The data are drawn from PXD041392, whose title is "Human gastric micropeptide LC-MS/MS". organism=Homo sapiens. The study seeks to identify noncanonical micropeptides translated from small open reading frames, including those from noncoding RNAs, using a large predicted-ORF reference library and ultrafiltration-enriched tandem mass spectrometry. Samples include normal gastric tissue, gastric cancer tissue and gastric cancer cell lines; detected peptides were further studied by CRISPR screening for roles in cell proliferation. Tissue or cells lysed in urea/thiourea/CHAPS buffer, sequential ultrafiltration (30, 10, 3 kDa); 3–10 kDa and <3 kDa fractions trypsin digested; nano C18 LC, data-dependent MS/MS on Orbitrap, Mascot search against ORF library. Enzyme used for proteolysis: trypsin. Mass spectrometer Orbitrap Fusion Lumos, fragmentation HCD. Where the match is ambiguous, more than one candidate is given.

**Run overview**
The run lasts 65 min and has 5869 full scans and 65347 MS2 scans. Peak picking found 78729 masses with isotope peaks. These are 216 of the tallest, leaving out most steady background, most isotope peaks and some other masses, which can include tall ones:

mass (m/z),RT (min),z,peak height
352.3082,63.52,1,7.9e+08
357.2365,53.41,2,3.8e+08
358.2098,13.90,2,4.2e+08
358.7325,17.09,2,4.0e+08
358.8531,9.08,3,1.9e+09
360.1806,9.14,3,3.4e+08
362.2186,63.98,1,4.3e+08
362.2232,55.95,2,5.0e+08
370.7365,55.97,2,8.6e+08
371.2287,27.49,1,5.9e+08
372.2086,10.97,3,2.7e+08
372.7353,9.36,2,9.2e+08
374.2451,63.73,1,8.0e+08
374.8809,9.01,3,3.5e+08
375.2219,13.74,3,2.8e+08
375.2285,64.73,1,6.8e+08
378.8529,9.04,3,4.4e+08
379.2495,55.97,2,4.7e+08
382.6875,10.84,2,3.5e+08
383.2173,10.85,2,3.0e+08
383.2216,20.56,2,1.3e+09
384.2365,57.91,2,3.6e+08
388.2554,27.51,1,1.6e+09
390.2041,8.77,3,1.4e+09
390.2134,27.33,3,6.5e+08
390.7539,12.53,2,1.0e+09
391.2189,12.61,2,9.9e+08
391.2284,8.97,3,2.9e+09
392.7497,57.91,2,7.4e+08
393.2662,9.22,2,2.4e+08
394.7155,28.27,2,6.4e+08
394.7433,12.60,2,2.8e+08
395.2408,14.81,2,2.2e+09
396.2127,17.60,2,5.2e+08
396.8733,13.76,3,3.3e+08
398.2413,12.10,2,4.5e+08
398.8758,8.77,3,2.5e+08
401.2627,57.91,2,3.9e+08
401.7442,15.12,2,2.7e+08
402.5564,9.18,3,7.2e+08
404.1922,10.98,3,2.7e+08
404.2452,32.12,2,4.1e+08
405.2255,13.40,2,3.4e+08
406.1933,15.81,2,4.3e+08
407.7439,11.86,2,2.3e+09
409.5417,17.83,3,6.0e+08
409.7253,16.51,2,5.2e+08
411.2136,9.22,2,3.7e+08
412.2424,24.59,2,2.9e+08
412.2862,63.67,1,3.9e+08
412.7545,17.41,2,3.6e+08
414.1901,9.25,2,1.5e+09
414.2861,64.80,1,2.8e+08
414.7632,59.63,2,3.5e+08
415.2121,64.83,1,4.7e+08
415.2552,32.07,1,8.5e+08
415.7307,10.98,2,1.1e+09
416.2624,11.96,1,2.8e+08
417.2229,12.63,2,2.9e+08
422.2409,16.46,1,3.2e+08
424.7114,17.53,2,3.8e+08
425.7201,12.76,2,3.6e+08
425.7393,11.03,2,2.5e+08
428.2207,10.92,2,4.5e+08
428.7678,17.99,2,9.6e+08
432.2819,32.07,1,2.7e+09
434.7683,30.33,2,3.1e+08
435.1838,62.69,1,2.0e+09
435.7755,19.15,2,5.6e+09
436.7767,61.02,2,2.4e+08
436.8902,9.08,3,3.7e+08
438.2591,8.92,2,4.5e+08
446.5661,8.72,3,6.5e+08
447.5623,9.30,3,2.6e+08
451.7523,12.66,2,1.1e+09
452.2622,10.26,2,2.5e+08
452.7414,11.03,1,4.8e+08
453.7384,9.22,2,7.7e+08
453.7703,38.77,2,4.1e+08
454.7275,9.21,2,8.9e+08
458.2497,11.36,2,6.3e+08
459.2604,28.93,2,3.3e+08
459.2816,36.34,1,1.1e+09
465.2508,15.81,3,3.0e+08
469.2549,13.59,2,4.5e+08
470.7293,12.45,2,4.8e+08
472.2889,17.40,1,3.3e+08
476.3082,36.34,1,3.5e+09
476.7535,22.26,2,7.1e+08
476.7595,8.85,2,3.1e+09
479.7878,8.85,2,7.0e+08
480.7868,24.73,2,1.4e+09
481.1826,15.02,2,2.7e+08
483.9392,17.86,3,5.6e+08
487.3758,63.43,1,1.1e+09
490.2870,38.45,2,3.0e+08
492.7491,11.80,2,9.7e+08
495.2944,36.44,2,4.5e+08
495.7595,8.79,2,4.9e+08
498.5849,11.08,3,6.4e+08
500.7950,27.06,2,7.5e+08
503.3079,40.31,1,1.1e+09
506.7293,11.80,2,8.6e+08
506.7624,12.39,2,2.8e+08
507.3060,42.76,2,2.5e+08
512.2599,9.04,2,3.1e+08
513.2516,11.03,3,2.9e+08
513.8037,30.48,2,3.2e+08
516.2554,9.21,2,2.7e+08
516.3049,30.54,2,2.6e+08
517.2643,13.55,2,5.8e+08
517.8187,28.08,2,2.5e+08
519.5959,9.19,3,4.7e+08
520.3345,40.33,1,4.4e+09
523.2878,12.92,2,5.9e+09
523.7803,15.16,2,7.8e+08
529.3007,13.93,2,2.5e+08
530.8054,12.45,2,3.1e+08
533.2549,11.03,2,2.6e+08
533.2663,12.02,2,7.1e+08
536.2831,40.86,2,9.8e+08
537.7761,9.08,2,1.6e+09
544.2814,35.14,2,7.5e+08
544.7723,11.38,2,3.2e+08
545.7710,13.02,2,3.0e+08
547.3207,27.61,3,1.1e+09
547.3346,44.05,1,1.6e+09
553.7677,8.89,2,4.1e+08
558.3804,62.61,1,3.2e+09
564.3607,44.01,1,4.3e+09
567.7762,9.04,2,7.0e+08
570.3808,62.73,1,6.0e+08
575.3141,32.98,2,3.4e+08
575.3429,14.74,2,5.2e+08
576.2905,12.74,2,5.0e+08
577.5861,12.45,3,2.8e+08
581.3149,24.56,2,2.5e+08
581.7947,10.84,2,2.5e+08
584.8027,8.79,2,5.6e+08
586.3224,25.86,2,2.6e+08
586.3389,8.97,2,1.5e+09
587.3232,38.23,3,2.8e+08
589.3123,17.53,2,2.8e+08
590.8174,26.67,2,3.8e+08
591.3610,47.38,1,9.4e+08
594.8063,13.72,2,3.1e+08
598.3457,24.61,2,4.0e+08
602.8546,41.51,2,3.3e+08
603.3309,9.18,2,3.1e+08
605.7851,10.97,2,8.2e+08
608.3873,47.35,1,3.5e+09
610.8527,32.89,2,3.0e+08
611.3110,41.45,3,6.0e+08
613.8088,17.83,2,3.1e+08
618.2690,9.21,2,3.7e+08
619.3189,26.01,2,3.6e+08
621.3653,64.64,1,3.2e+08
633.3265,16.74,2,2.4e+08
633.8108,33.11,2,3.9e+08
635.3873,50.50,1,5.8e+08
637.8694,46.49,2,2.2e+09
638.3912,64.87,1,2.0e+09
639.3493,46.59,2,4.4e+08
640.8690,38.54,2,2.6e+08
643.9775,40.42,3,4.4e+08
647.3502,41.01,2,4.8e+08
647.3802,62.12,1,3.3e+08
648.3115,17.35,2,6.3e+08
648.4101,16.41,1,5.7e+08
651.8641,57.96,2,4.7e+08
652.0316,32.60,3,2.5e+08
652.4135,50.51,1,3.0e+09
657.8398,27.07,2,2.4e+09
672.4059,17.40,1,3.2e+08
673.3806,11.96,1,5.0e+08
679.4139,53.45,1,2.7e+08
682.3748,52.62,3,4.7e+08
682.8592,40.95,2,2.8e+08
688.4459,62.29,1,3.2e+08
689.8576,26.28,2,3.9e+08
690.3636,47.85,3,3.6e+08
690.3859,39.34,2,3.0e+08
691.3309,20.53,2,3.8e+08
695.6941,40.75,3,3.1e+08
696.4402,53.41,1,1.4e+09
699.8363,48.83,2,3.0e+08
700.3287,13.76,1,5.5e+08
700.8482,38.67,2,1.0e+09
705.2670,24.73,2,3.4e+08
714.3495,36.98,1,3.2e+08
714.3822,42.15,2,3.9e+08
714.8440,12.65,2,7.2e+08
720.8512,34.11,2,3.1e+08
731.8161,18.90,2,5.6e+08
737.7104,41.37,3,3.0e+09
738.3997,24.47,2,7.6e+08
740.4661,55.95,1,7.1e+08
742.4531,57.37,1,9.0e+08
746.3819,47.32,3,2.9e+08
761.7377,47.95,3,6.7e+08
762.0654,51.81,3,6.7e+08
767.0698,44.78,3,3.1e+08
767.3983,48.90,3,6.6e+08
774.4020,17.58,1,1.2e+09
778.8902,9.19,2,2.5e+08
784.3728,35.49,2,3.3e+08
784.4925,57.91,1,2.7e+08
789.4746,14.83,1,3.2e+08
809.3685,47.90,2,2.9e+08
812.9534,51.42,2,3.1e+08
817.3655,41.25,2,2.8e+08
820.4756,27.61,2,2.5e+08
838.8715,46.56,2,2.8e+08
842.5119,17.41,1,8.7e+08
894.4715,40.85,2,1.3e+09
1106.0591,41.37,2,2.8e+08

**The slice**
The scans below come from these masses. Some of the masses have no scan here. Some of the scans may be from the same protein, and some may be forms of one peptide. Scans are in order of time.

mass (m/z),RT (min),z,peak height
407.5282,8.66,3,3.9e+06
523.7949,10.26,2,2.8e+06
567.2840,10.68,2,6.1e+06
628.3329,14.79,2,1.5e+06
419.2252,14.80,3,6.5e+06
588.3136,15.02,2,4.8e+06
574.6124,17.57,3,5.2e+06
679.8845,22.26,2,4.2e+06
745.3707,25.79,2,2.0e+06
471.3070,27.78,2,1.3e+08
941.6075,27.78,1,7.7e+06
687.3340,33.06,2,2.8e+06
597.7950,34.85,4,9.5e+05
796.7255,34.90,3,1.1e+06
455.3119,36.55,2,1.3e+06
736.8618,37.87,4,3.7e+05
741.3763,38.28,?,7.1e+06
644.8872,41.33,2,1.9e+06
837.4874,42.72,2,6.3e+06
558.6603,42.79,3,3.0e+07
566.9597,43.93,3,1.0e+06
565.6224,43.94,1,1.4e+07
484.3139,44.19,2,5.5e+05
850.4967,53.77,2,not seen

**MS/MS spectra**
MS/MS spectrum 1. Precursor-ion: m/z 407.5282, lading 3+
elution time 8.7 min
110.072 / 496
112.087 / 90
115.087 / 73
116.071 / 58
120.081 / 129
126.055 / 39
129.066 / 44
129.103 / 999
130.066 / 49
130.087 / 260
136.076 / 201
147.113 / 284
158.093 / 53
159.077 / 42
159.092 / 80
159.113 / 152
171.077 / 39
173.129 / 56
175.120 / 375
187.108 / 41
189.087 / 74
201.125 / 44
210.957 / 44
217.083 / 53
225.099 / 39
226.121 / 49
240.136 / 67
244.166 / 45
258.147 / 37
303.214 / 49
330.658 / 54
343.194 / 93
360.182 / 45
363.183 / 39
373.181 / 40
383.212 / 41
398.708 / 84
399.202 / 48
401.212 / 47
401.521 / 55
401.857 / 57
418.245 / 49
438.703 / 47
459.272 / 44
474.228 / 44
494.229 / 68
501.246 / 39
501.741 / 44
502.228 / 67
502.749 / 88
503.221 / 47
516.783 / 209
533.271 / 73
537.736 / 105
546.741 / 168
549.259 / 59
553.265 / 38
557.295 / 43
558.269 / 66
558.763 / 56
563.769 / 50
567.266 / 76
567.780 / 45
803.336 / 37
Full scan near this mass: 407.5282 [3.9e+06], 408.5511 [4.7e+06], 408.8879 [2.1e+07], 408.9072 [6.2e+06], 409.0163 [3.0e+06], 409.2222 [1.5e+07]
Assignments: 112.09 [imm(R-NH3)], 129.10 [y_1-H2O], 130.09 [y_1-NH3], 147.11 [y_1], 159.09 [imm(W)], 189.09 [a_2], 217.08 [b_2], 360.18 [y_5²⁺], 373.18 [b_3], 401.21 [y_3-NH3], 401.52 [p-H2O³⁺], 401.86 [p-NH3³⁺], 418.25 [y_3], 502.23 [b_4], 502.75 [y_7²⁺], 533.27 [y_4], 537.74 [b_8²⁺], 558.27 [y_8-H2O²⁺], 558.76 [y_8-NH3²⁺], 567.27 [y_8²⁺], 803.34 [b_6]
Best candidate: SEREWDRDK
Est. probability: 0.99
Could also be: n/a

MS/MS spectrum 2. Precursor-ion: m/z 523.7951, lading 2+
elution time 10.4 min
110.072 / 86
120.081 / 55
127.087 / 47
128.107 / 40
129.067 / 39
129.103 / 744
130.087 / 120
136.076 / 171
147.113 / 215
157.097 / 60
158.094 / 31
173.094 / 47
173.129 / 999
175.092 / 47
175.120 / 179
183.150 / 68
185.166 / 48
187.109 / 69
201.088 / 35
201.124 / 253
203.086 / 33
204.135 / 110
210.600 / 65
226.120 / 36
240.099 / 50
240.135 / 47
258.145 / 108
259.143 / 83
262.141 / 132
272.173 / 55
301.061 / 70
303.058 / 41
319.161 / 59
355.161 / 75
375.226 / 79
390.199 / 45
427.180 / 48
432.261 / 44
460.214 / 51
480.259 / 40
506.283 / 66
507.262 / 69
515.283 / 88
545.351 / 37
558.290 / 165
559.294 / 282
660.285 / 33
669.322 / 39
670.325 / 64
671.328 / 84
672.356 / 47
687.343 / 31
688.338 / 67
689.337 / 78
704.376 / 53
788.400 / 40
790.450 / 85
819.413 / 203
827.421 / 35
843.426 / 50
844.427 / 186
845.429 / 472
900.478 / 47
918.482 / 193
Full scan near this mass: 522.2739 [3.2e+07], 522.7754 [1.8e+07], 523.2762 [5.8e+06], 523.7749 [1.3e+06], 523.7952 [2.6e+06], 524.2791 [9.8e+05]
Assignments: 129.10 [y_1-H2O], 130.09 [y_1-NH3], 147.11 [y_1], 262.14 [y_2], 375.23 [y_3], 515.28 [p-NH3²⁺], 672.36 [b_6], 819.41 [y_7], 900.48 [b_8], 918.48 [y_8]
Best candidate: KVDETVLDK
Est. probability: 0.99
Could also be: n/a

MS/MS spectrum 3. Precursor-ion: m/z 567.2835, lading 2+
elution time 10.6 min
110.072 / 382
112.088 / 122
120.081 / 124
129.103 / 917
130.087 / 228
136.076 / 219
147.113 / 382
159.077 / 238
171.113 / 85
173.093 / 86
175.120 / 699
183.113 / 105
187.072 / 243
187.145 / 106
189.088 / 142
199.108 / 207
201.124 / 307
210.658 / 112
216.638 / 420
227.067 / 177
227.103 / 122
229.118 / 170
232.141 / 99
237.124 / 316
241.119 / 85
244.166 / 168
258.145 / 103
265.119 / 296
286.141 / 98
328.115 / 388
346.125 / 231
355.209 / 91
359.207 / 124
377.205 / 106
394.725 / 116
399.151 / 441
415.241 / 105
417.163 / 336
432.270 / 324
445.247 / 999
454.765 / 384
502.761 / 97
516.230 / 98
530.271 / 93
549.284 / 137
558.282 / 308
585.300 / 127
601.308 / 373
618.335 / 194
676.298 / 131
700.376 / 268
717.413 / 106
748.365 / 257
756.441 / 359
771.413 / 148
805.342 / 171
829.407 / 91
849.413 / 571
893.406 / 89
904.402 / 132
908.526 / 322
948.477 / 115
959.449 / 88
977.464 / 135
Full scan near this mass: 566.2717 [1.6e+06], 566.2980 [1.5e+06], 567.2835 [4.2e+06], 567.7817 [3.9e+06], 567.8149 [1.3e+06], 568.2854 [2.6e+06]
Assignments: 112.09 [imm(R-NH3)], 175.12 [y_1], 227.07 [b_2-H2O], 286.14 [internal-VAD], 328.12 [b_3-H2O], 346.13 [b_3], 359.21 [y_6²⁺], 394.73 [y_7²⁺], 399.15 [b_4-H2O], 415.24 [y_3-NH3], 417.16 [b_4], 432.27 [y_3], 445.25 [y_8²⁺], 502.76 [y_9²⁺], 516.23 [b_5], 530.27 [y_4-NH3], 558.28 [p-H2O²⁺], 601.31 [y_5-NH3], 618.34 [y_5], 700.38 [y_6-NH3], 717.41 [y_6], 771.41 [y_7-NH3], 959.45 [b_9]
Best candidate: [+42.0106]-SDTAVADTRR
Est. probability: 0.99
Could also be: n/a

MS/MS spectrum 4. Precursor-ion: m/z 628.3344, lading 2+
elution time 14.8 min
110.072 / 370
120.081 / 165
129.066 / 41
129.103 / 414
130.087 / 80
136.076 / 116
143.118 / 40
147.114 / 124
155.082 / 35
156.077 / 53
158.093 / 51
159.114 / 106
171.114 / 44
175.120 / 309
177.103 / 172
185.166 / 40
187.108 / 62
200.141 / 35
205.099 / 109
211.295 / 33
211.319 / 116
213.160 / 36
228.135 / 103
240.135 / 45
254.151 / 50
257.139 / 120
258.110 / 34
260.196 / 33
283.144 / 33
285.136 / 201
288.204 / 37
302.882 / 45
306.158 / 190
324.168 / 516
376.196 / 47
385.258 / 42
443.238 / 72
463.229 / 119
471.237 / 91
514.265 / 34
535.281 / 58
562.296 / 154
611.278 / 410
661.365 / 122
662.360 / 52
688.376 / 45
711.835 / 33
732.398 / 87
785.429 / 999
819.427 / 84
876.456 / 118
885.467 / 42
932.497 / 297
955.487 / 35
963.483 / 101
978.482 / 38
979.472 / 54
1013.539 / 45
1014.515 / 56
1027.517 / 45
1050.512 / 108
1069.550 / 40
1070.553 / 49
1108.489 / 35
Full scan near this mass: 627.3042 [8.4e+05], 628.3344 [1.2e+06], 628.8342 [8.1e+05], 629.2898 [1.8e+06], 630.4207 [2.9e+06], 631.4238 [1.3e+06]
Assignments: 110.07 [imm(H)], 120.08 [imm(F)], 143.12 [internal-AV-CO], 155.08 [internal-PG], 158.09 [y_1-NH3], 159.11 [a_2], 171.11 [internal-AV], 175.12 [y_1], 187.11 [b_2], 228.14 [internal-AVG], 257.14 [internal-HF-CO], 285.14 [internal-HF], 306.16 [b_3-H2O], 324.17 [b_3], 443.24 [a_4], 471.24 [b_4], 535.28 [y_10²⁺], 688.38 [y_7], 785.43 [y_8], 932.50 [y_9], 1069.55 [y_10], 1070.55 [y_10 iso1]
Best candidate: SVHFPGQAVGTR
Est. probability: 0.90
Could also be: n/a

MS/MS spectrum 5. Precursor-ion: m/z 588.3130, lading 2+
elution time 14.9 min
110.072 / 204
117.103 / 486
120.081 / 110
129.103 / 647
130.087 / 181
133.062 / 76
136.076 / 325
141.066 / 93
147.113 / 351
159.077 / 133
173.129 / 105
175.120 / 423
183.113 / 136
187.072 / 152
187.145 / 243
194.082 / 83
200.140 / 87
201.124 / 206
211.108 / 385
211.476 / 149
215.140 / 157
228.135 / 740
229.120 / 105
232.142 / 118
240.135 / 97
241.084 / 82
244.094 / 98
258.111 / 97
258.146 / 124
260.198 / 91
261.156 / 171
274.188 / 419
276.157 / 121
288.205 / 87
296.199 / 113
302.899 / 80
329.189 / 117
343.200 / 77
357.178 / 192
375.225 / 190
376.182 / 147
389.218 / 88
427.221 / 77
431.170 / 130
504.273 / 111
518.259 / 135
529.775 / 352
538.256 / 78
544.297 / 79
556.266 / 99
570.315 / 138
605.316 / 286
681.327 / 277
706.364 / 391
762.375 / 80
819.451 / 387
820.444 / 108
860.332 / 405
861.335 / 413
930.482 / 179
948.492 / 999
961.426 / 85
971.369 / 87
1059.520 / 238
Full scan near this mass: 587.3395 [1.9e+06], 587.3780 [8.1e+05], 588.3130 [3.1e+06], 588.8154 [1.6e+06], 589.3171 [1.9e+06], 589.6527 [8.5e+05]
Assignments: 129.10 [y_1-H2O], 130.09 [y_1-NH3], 147.11 [y_1], 187.15 [internal-LT-CO], 200.14 [a_2], 201.12 [internal-EV-CO], 211.11 [b_2-NH3], 215.14 [internal-LT], 228.14 [b_2], 229.12 [internal-EV], 258.11 [internal-QE], 258.15 [y_2-H2O], 276.16 [y_2], 357.18 [b_3], 375.23 [y_3], 504.27 [y_4], 529.78 [y_9-H2O²⁺], 605.32 [y_5], 706.36 [y_6], 819.45 [y_7], 930.48 [y_8-H2O], 948.49 [y_8], 1059.52 [y_9-NH3]
Best candidate: VQELTTEVEK
Est. probability: 0.99
Could also be: n/a

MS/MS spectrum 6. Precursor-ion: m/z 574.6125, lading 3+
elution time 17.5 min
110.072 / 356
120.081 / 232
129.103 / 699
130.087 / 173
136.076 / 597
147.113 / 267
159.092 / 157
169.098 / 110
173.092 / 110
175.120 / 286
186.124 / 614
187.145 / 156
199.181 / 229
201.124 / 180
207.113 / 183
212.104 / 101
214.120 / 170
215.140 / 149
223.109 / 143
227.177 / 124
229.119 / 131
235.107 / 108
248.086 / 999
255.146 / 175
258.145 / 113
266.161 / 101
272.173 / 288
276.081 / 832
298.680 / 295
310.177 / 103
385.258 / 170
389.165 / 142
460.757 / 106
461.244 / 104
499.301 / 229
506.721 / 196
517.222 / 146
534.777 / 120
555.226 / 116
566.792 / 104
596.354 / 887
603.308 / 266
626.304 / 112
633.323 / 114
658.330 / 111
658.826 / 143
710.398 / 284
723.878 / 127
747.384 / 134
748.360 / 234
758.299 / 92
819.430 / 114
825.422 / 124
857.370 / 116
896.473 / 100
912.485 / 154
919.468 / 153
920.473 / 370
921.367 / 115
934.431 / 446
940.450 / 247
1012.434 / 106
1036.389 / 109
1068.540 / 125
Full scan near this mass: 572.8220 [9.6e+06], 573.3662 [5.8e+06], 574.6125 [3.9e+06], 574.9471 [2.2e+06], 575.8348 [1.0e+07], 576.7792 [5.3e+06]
Assignments: no assignments
Best candidate: no reliable match

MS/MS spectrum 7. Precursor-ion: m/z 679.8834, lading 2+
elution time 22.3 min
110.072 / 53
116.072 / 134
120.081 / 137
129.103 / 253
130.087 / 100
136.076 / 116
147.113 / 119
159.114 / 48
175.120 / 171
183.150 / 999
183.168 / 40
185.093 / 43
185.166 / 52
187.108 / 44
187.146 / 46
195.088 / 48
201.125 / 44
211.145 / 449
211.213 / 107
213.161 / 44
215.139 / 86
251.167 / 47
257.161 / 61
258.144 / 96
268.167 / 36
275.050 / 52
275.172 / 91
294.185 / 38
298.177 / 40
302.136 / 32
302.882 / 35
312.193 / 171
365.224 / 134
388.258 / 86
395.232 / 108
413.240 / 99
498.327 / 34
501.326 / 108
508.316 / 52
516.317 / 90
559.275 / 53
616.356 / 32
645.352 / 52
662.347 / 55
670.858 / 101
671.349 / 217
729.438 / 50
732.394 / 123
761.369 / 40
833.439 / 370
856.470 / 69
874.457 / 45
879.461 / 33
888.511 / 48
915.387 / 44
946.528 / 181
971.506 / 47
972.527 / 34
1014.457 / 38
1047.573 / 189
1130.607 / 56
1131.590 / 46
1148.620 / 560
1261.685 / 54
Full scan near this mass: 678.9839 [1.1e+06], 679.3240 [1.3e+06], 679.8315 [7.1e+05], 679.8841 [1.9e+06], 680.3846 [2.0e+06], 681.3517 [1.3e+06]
Assignments: 129.10 [y_1-H2O], 130.09 [y_1-NH3], 147.11 [y_1], 183.15 [a_2], 187.15 [internal-IT-CO], 211.15 [b_2], 215.14 [internal-IT], 257.16 [y_2-H2O], 258.14 [y_2-NH3], 275.17 [y_2], 294.19 [b_3-H2O], 312.19 [b_3], 388.26 [y_3], 395.23 [b_4-H2O], 413.24 [b_4], 508.32 [b_5-H2O], 516.32 [y_4], 645.35 [y_5], 732.39 [y_6], 833.44 [y_7], 946.53 [y_8], 971.51 [b_9], 1047.57 [y_9], 1130.61 [y_10-H2O], 1131.59 [y_10-NH3], 1148.62 [y_10]
Best candidate: PITTLTSEQIQK
Est. probability: 0.99
Could also be: n/a

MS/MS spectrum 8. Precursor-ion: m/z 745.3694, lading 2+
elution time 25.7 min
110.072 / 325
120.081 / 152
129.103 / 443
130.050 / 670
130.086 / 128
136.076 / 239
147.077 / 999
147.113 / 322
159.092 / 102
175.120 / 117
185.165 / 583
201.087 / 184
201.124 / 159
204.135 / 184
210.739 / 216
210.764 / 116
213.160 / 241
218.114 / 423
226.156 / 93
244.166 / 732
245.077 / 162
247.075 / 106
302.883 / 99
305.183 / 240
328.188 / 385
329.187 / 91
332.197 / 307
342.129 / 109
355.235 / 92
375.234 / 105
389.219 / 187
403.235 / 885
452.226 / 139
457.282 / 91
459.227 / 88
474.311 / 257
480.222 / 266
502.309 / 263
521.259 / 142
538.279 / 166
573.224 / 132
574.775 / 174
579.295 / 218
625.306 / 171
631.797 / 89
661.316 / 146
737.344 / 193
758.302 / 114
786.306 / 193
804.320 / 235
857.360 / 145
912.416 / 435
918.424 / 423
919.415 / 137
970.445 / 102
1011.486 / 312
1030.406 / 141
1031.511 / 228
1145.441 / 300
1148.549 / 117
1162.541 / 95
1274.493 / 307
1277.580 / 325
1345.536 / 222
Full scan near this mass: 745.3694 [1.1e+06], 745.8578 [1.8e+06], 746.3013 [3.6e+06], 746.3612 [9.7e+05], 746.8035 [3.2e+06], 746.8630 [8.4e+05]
Assignments: 129.10 [y_1-H2O], 130.09 [y_1-NH3], 147.11 [y_1], 185.17 [a_2], 213.16 [b_2], 328.19 [b_3], 459.23 [b_4], 661.32 [y_6], 918.42 [y_8], 1031.51 [y_9], 1162.54 [y_10], 1277.58 [y_11]
Best candidate: IVDMIEQNGDVEK
Est. probability: 0.99
Could also be: n/a

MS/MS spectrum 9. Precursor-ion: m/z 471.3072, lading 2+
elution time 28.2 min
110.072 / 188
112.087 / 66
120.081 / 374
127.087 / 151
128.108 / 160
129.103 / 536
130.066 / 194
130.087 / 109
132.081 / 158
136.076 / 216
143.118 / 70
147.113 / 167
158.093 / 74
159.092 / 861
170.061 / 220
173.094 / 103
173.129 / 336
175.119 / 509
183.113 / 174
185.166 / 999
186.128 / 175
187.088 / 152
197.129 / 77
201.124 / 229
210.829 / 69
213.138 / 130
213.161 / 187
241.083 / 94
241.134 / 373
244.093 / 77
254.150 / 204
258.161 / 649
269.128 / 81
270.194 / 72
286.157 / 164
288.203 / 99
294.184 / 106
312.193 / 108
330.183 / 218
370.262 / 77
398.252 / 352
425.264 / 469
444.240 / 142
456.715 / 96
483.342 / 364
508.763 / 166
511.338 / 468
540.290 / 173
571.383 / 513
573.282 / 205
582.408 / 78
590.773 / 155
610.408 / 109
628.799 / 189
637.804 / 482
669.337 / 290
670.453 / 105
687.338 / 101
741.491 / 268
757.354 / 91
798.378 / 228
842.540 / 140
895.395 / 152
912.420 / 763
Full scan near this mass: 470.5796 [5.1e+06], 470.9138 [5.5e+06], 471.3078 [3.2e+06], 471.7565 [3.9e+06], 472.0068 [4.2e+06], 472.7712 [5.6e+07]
Assignments: 129.10 [y_1-H2O], 130.09 [y_1-NH3], 147.11 [y_1], 173.13 [a_2], 183.11 [b_2-H2O], 201.12 [b_2], 254.15 [b_3-H2O], 571.38 [y_5], 670.45 [y_6], 741.49 [y_7], 842.54 [y_8]
Best candidate: VTAVPTLLK
Est. probability: 0.90
Could also be: n/a

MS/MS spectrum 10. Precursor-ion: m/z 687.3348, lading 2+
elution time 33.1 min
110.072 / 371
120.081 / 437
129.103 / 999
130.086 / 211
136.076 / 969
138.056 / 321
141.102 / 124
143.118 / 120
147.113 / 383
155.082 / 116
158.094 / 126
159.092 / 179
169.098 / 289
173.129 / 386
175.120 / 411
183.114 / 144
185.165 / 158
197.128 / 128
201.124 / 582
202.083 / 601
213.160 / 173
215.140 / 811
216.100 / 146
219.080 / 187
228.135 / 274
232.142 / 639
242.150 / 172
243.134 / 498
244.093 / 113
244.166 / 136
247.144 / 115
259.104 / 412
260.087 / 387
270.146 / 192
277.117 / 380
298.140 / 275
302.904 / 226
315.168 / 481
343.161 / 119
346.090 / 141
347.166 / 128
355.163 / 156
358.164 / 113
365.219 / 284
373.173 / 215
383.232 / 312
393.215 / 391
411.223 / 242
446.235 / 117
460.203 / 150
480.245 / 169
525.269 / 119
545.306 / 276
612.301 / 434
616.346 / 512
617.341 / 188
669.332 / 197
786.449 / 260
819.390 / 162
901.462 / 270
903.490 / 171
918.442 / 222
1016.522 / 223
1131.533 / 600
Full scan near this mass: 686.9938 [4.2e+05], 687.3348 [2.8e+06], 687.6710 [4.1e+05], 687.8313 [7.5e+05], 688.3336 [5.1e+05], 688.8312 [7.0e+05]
Assignments: 158.09 [y_1-NH3], 175.12 [y_1], 215.14 [a_2], 232.14 [y_2], 242.15 [internal-VAA], 243.13 [b_2], 346.09 [internal-DDD], 347.17 [y_3], 358.16 [b_3], 446.24 [y_4], 545.31 [y_5], 616.35 [y_6], 786.45 [y_8], 901.46 [y_9], 1131.53 [y_11]
Best candidate: LEDDDVAAVVDGR
Est. probability: 0.99
Could also be: n/a

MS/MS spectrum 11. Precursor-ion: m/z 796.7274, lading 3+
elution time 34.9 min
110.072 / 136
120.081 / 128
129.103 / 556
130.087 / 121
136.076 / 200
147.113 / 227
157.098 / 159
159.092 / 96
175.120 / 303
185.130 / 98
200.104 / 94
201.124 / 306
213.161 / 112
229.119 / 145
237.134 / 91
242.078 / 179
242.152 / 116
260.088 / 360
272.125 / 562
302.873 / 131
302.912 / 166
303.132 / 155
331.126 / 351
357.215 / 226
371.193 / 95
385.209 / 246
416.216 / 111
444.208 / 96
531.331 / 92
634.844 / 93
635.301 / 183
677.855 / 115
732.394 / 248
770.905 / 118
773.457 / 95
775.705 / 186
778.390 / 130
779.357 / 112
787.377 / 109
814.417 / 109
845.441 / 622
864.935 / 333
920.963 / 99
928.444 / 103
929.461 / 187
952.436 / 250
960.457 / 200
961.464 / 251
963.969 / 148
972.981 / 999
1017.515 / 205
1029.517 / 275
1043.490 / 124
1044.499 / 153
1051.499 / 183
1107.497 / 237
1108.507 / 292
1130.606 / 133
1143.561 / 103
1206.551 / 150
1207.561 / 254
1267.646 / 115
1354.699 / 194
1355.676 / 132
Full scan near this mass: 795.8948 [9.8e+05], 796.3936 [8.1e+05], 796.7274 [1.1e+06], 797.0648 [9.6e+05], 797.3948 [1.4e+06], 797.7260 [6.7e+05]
Assignments: 110.07 [imm(H)], 175.12 [y_1], 242.08 [b_3-H2O], 260.09 [b_3], 303.13 [a_4], 331.13 [b_4], 357.22 [internal-EKV], 416.22 [a_5], 444.21 [b_5], 531.33 [y_4], 677.86 [y_11²⁺], 770.91 [y_13²⁺], 773.46 [y_6], 814.42 [y_14²⁺], 864.94 [y_15²⁺], 920.96 [y_16-NH3²⁺], 929.46 [y_16²⁺], 963.97 [y_17-H2O²⁺], 972.98 [y_17²⁺], 1017.52 [y_8], 1029.52 [y_18²⁺], 1130.61 [y_9], 1267.65 [y_10], 1354.70 [y_11]
Best candidate: GSDALSETSSVSHIEDLEKVER
Est. probability: 0.99
Could also be: n/a
Likely also present: GVDIVM[+15.9949]DPLGGSDTAK (2+, m/z 795.90): 147.11 [y_1], 157.10 [b_2], 272.13 [b_3], 385.21 [b_4], 635.30 [y_7], 845.44 [y_9], 1107.50 [y_11]

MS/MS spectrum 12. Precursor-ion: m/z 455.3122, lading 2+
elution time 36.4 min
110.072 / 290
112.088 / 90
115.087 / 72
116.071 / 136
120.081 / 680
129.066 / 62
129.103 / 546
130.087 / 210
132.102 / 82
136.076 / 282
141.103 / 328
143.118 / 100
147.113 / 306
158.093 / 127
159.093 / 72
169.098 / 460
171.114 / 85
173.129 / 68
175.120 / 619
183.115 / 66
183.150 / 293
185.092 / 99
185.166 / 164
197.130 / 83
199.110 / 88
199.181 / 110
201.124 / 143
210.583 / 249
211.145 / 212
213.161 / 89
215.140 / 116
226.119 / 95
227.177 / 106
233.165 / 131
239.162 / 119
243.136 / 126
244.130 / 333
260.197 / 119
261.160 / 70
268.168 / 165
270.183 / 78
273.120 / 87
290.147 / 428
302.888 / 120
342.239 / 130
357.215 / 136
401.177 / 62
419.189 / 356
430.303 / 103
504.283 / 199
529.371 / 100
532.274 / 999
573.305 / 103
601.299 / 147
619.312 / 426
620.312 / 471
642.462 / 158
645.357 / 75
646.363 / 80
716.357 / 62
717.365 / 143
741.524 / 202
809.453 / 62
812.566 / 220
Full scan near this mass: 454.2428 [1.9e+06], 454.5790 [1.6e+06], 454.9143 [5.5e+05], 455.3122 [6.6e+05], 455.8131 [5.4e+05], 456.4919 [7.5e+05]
Assignments: 129.10 [y_1-H2O], 130.09 [y_1-NH3], 141.10 [a_2], 147.11 [y_1], 169.10 [b_2], 260.20 [y_2], 268.17 [b_3], 430.30 [y_4], 529.37 [y_5], 642.46 [y_6], 741.52 [y_7], 812.57 [y_8]
Best candidate: PAVIVGLLK
Est. probability: 0.99
Could also be: n/a

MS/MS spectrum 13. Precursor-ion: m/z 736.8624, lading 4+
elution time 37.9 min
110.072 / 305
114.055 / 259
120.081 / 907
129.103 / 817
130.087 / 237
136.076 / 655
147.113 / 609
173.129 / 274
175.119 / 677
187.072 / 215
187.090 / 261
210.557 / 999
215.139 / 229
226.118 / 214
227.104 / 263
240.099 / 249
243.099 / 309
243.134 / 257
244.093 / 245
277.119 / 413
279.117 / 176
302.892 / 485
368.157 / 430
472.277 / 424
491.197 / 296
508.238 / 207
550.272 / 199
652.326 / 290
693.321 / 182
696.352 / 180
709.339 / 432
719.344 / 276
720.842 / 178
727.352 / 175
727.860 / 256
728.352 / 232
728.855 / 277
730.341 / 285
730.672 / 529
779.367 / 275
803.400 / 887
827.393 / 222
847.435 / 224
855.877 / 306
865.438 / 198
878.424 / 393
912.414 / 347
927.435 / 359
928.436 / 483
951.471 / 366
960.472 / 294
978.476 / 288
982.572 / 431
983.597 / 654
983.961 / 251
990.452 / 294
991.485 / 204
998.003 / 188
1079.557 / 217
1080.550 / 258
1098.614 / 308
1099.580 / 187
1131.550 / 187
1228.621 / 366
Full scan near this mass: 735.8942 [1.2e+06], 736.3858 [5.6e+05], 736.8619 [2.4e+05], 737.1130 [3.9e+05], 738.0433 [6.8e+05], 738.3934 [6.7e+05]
Assignments: no assignments
Best candidate: none found

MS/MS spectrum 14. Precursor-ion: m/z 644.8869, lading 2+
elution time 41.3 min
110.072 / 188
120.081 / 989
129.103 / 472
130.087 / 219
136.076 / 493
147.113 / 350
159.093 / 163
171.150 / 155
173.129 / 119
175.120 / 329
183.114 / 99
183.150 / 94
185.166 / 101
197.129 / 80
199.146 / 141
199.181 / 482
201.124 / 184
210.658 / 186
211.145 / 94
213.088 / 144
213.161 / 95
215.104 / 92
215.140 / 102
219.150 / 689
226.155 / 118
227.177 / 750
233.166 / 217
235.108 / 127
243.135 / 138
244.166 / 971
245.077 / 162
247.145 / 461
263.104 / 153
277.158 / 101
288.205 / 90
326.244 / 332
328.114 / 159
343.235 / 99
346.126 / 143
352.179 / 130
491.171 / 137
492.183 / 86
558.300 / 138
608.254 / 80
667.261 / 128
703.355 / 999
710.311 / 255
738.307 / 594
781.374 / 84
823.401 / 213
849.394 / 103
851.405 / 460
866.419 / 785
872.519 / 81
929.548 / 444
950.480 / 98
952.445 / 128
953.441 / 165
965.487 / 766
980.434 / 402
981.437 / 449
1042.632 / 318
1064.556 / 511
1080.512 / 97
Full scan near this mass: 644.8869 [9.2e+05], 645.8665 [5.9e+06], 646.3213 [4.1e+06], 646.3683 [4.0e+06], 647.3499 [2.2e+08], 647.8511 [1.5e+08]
Assignments: 120.08 [imm(F)], 129.10 [y_1-H2O], 130.09 [y_1-NH3], 147.11 [y_1], 219.15 [a_2], 247.15 [b_2], 872.52 [y_8], 929.55 [y_9], 1042.63 [y_10]
Best candidate: VFIGNLNTALVK
Est. probability: 0.80
Could also be: VFIGNLNTAIVK, 0.05
Leucine and isoleucine cannot be told apart here.

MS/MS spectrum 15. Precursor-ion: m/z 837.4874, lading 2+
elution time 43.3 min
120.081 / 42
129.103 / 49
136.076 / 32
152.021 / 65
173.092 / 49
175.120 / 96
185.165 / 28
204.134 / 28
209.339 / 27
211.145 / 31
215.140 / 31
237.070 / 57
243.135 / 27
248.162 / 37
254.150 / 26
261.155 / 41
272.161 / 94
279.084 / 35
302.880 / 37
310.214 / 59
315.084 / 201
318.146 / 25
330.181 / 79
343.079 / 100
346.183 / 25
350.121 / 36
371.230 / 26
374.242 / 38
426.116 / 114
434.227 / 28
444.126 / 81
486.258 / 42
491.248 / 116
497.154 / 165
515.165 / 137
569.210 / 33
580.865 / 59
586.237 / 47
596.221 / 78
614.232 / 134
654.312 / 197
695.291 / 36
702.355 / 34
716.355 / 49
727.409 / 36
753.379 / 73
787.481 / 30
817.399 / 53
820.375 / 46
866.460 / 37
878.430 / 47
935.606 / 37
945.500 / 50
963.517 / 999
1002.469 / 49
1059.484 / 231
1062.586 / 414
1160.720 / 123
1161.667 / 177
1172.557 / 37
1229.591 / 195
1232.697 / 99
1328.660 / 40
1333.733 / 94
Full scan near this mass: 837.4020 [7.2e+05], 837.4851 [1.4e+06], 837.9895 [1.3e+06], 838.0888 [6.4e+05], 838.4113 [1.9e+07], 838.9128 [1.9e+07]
Assignments: 129.10 [y_1-H2O], 204.13 [y_2], 215.14 [a_2], 243.14 [b_2], 261.16 [y_3], 374.24 [y_4], 486.26 [b_9-H2O²⁺], 580.87 [y_11²⁺], 727.41 [b_14-NH3²⁺], 935.61 [y_9], 1160.72 [y_11]
Best candidate: IEDGVPQHLVLVLGGK
Est. probability: 0.90
Could also be: n/a

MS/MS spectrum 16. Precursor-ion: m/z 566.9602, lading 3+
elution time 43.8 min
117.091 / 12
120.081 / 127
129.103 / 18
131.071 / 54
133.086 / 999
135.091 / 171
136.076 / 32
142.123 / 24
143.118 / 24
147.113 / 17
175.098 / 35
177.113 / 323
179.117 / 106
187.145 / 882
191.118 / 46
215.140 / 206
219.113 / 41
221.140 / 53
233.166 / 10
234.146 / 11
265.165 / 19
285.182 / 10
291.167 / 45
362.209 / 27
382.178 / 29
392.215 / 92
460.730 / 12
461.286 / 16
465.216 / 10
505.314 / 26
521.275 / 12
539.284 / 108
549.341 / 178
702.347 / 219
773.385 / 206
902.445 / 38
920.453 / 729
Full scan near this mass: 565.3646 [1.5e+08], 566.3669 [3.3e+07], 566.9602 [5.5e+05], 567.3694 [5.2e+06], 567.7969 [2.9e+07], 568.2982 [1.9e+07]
Assignments: 120.08 [imm(F)], 129.10 [y_1-H2O], 136.08 [imm(Y)], 147.11 [y_1], 234.15 [y_2], 291.17 [y_3], 362.21 [internal-TIF], 382.18 [internal-FAY], 392.22 [y_4], 460.73 [y_8²⁺], 521.28 [y_5-H2O], 539.28 [y_5], 702.35 [y_6], 773.39 [y_7], 902.45 [y_8-H2O], 920.45 [y_8]
Best candidate: QHNGKTIFAYFTGSK
Est. probability: 0.99
Could also be: n/a

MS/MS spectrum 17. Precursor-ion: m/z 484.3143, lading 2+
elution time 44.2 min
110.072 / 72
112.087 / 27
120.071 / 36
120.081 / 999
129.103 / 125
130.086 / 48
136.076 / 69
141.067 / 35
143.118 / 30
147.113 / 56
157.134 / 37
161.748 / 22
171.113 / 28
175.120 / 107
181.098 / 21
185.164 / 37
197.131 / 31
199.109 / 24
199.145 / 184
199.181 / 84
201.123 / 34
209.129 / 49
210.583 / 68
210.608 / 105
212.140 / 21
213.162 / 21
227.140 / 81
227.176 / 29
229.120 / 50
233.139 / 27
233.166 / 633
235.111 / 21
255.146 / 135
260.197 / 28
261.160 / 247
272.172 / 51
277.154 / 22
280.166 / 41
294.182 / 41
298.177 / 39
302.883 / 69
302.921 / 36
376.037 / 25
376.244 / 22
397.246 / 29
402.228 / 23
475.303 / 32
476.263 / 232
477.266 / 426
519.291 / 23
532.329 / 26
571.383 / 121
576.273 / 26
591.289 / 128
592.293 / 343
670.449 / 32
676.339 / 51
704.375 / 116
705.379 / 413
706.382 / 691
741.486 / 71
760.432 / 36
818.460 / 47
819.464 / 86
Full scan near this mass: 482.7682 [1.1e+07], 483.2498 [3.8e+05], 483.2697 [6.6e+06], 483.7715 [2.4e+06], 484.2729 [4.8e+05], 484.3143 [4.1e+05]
Assignments: 129.10 [y_1-H2O], 130.09 [y_1-NH3], 147.11 [y_1], 199.15 [a_2], 209.13 [b_2-H2O], 227.14 [b_2], 260.20 [y_2], 280.17 [b_3-H2O], 298.18 [b_3], 397.25 [b_4], 571.38 [y_5], 670.45 [y_6], 741.49 [y_7]
Best candidate: [+26.0157]-VTAVPTLLK
Est. probability: 0.40
Could also be: n/a

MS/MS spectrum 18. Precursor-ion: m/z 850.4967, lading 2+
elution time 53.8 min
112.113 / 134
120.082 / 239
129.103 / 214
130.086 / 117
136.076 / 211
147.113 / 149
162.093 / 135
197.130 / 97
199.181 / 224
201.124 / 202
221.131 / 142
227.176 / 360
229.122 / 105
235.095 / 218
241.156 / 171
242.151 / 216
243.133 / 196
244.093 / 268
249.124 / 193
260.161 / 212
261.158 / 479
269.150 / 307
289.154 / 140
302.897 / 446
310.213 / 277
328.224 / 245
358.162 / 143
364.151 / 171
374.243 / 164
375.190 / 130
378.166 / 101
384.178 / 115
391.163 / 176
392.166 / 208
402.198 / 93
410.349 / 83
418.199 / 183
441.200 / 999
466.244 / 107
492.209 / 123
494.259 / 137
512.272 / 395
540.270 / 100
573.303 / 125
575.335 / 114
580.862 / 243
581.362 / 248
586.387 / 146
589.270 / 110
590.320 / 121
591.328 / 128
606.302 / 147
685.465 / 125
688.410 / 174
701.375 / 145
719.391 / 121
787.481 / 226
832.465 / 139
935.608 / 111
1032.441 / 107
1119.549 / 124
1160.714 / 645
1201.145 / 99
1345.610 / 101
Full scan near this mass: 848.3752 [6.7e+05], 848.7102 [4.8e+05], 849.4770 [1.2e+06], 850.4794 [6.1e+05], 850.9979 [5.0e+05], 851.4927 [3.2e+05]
Against scan 15, the neutral mass is about 26.02 Da heavier. The peaks in common include that scan's y_3, y_4, y_9, y_11 and y_11²⁺. Shifted by that mass: scan 15's b_2 to 269.15.
Assignments: 112.11 [a_1], 129.10 [y_1-H2O], 130.09 [y_1-NH3], 147.11 [y_1], 241.16 [a_2], 261.16 [y_3], 269.15 [b_2], 374.24 [y_4], 384.18 [b_3], 441.20 [b_4], 512.27 [a_5], 540.27 [b_5], 575.34 [internal-PQHLV], 580.86 [y_11²⁺], 581.36 [y_11²⁺ iso1], 586.39 [y_6], 685.47 [y_7], 935.61 [y_9], 1160.71 [y_11]
Best candidate: [+26.0157]-IEDGVPQHLVLVLGGK
Est. probability: 0.90
Could also be: n/a

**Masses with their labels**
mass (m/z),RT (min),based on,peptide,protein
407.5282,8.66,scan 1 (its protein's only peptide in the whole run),SEREWDRDK,ACIN1 (rests on one peptide)
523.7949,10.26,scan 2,KVDETVLDK,SULT1C2
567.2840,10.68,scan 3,[+42.0106]-SDTAVADTRR,SNX12
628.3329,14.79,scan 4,SVHFPGQAVGTR,GFPT1
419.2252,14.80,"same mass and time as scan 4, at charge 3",SVHFPGQAVGTR,GFPT1
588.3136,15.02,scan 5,VQELTTEVEK,DCTN2
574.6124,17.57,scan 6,not assigned,-
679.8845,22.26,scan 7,PITTLTSEQIQK,COL6A3
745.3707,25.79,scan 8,IVDMIEQNGDVEK,SULT1C2
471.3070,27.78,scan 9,VTAVPTLLK,TXNDC17
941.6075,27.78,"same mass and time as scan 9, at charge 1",VTAVPTLLK,TXNDC17
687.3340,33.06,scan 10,LEDDDVAAVVDGR,GFPT1
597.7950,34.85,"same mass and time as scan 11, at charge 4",GSDALSETSSVSHIEDLEKVER,PDXDC1
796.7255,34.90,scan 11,GSDALSETSSVSHIEDLEKVER,PDXDC1
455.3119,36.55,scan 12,PAVIVGLLK,PHGDH
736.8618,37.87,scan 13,not assigned,-
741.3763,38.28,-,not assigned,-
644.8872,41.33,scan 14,VFIGNLNTALVK (I or L uncertain),RALY (or a close relative)
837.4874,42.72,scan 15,IEDGVPQHLVLVLGGK,COL6A3
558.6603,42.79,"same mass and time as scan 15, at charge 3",IEDGVPQHLVLVLGGK,COL6A3
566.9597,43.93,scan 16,QHNGKTIFAYFTGSK,TXNDC17
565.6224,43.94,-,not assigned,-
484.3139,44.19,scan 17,[+26.0157]-VTAVPTLLK (only a guess),"TXNDC17, if the peptide is right"
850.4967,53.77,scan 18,[+26.0157]-IEDGVPQHLVLVLGGK,COL6A3

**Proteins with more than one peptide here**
- Scans 2 and 8: 2 peptides of Sulfotransferase 1C2 (SULT1C2, O00338). These scans cover residues 58-70 and 215-223 of its 296 residues.
- Scans 4 and 10: 2 peptides of Glutamine--fructose-6-phosphate aminotransferase [isomerizing] 1 (GFPT1, Q06210). These scans cover residues 191-202 and 294-306 of its 699 residues.
- Scans 7, 15 and 18: 2 peptides of Collagen alpha-3(VI) chain (COL6A3, P12111). These scans cover residues 1407-1418 and 1536-1551 of its 3177 residues.
- Scans 9 and 16: 2 peptides of Thioredoxin domain-containing protein 17 (TXNDC17, Q9BRA2). These scans cover residues 21-35 and 90-98 of its 123 residues. Scan 17 may belong here too.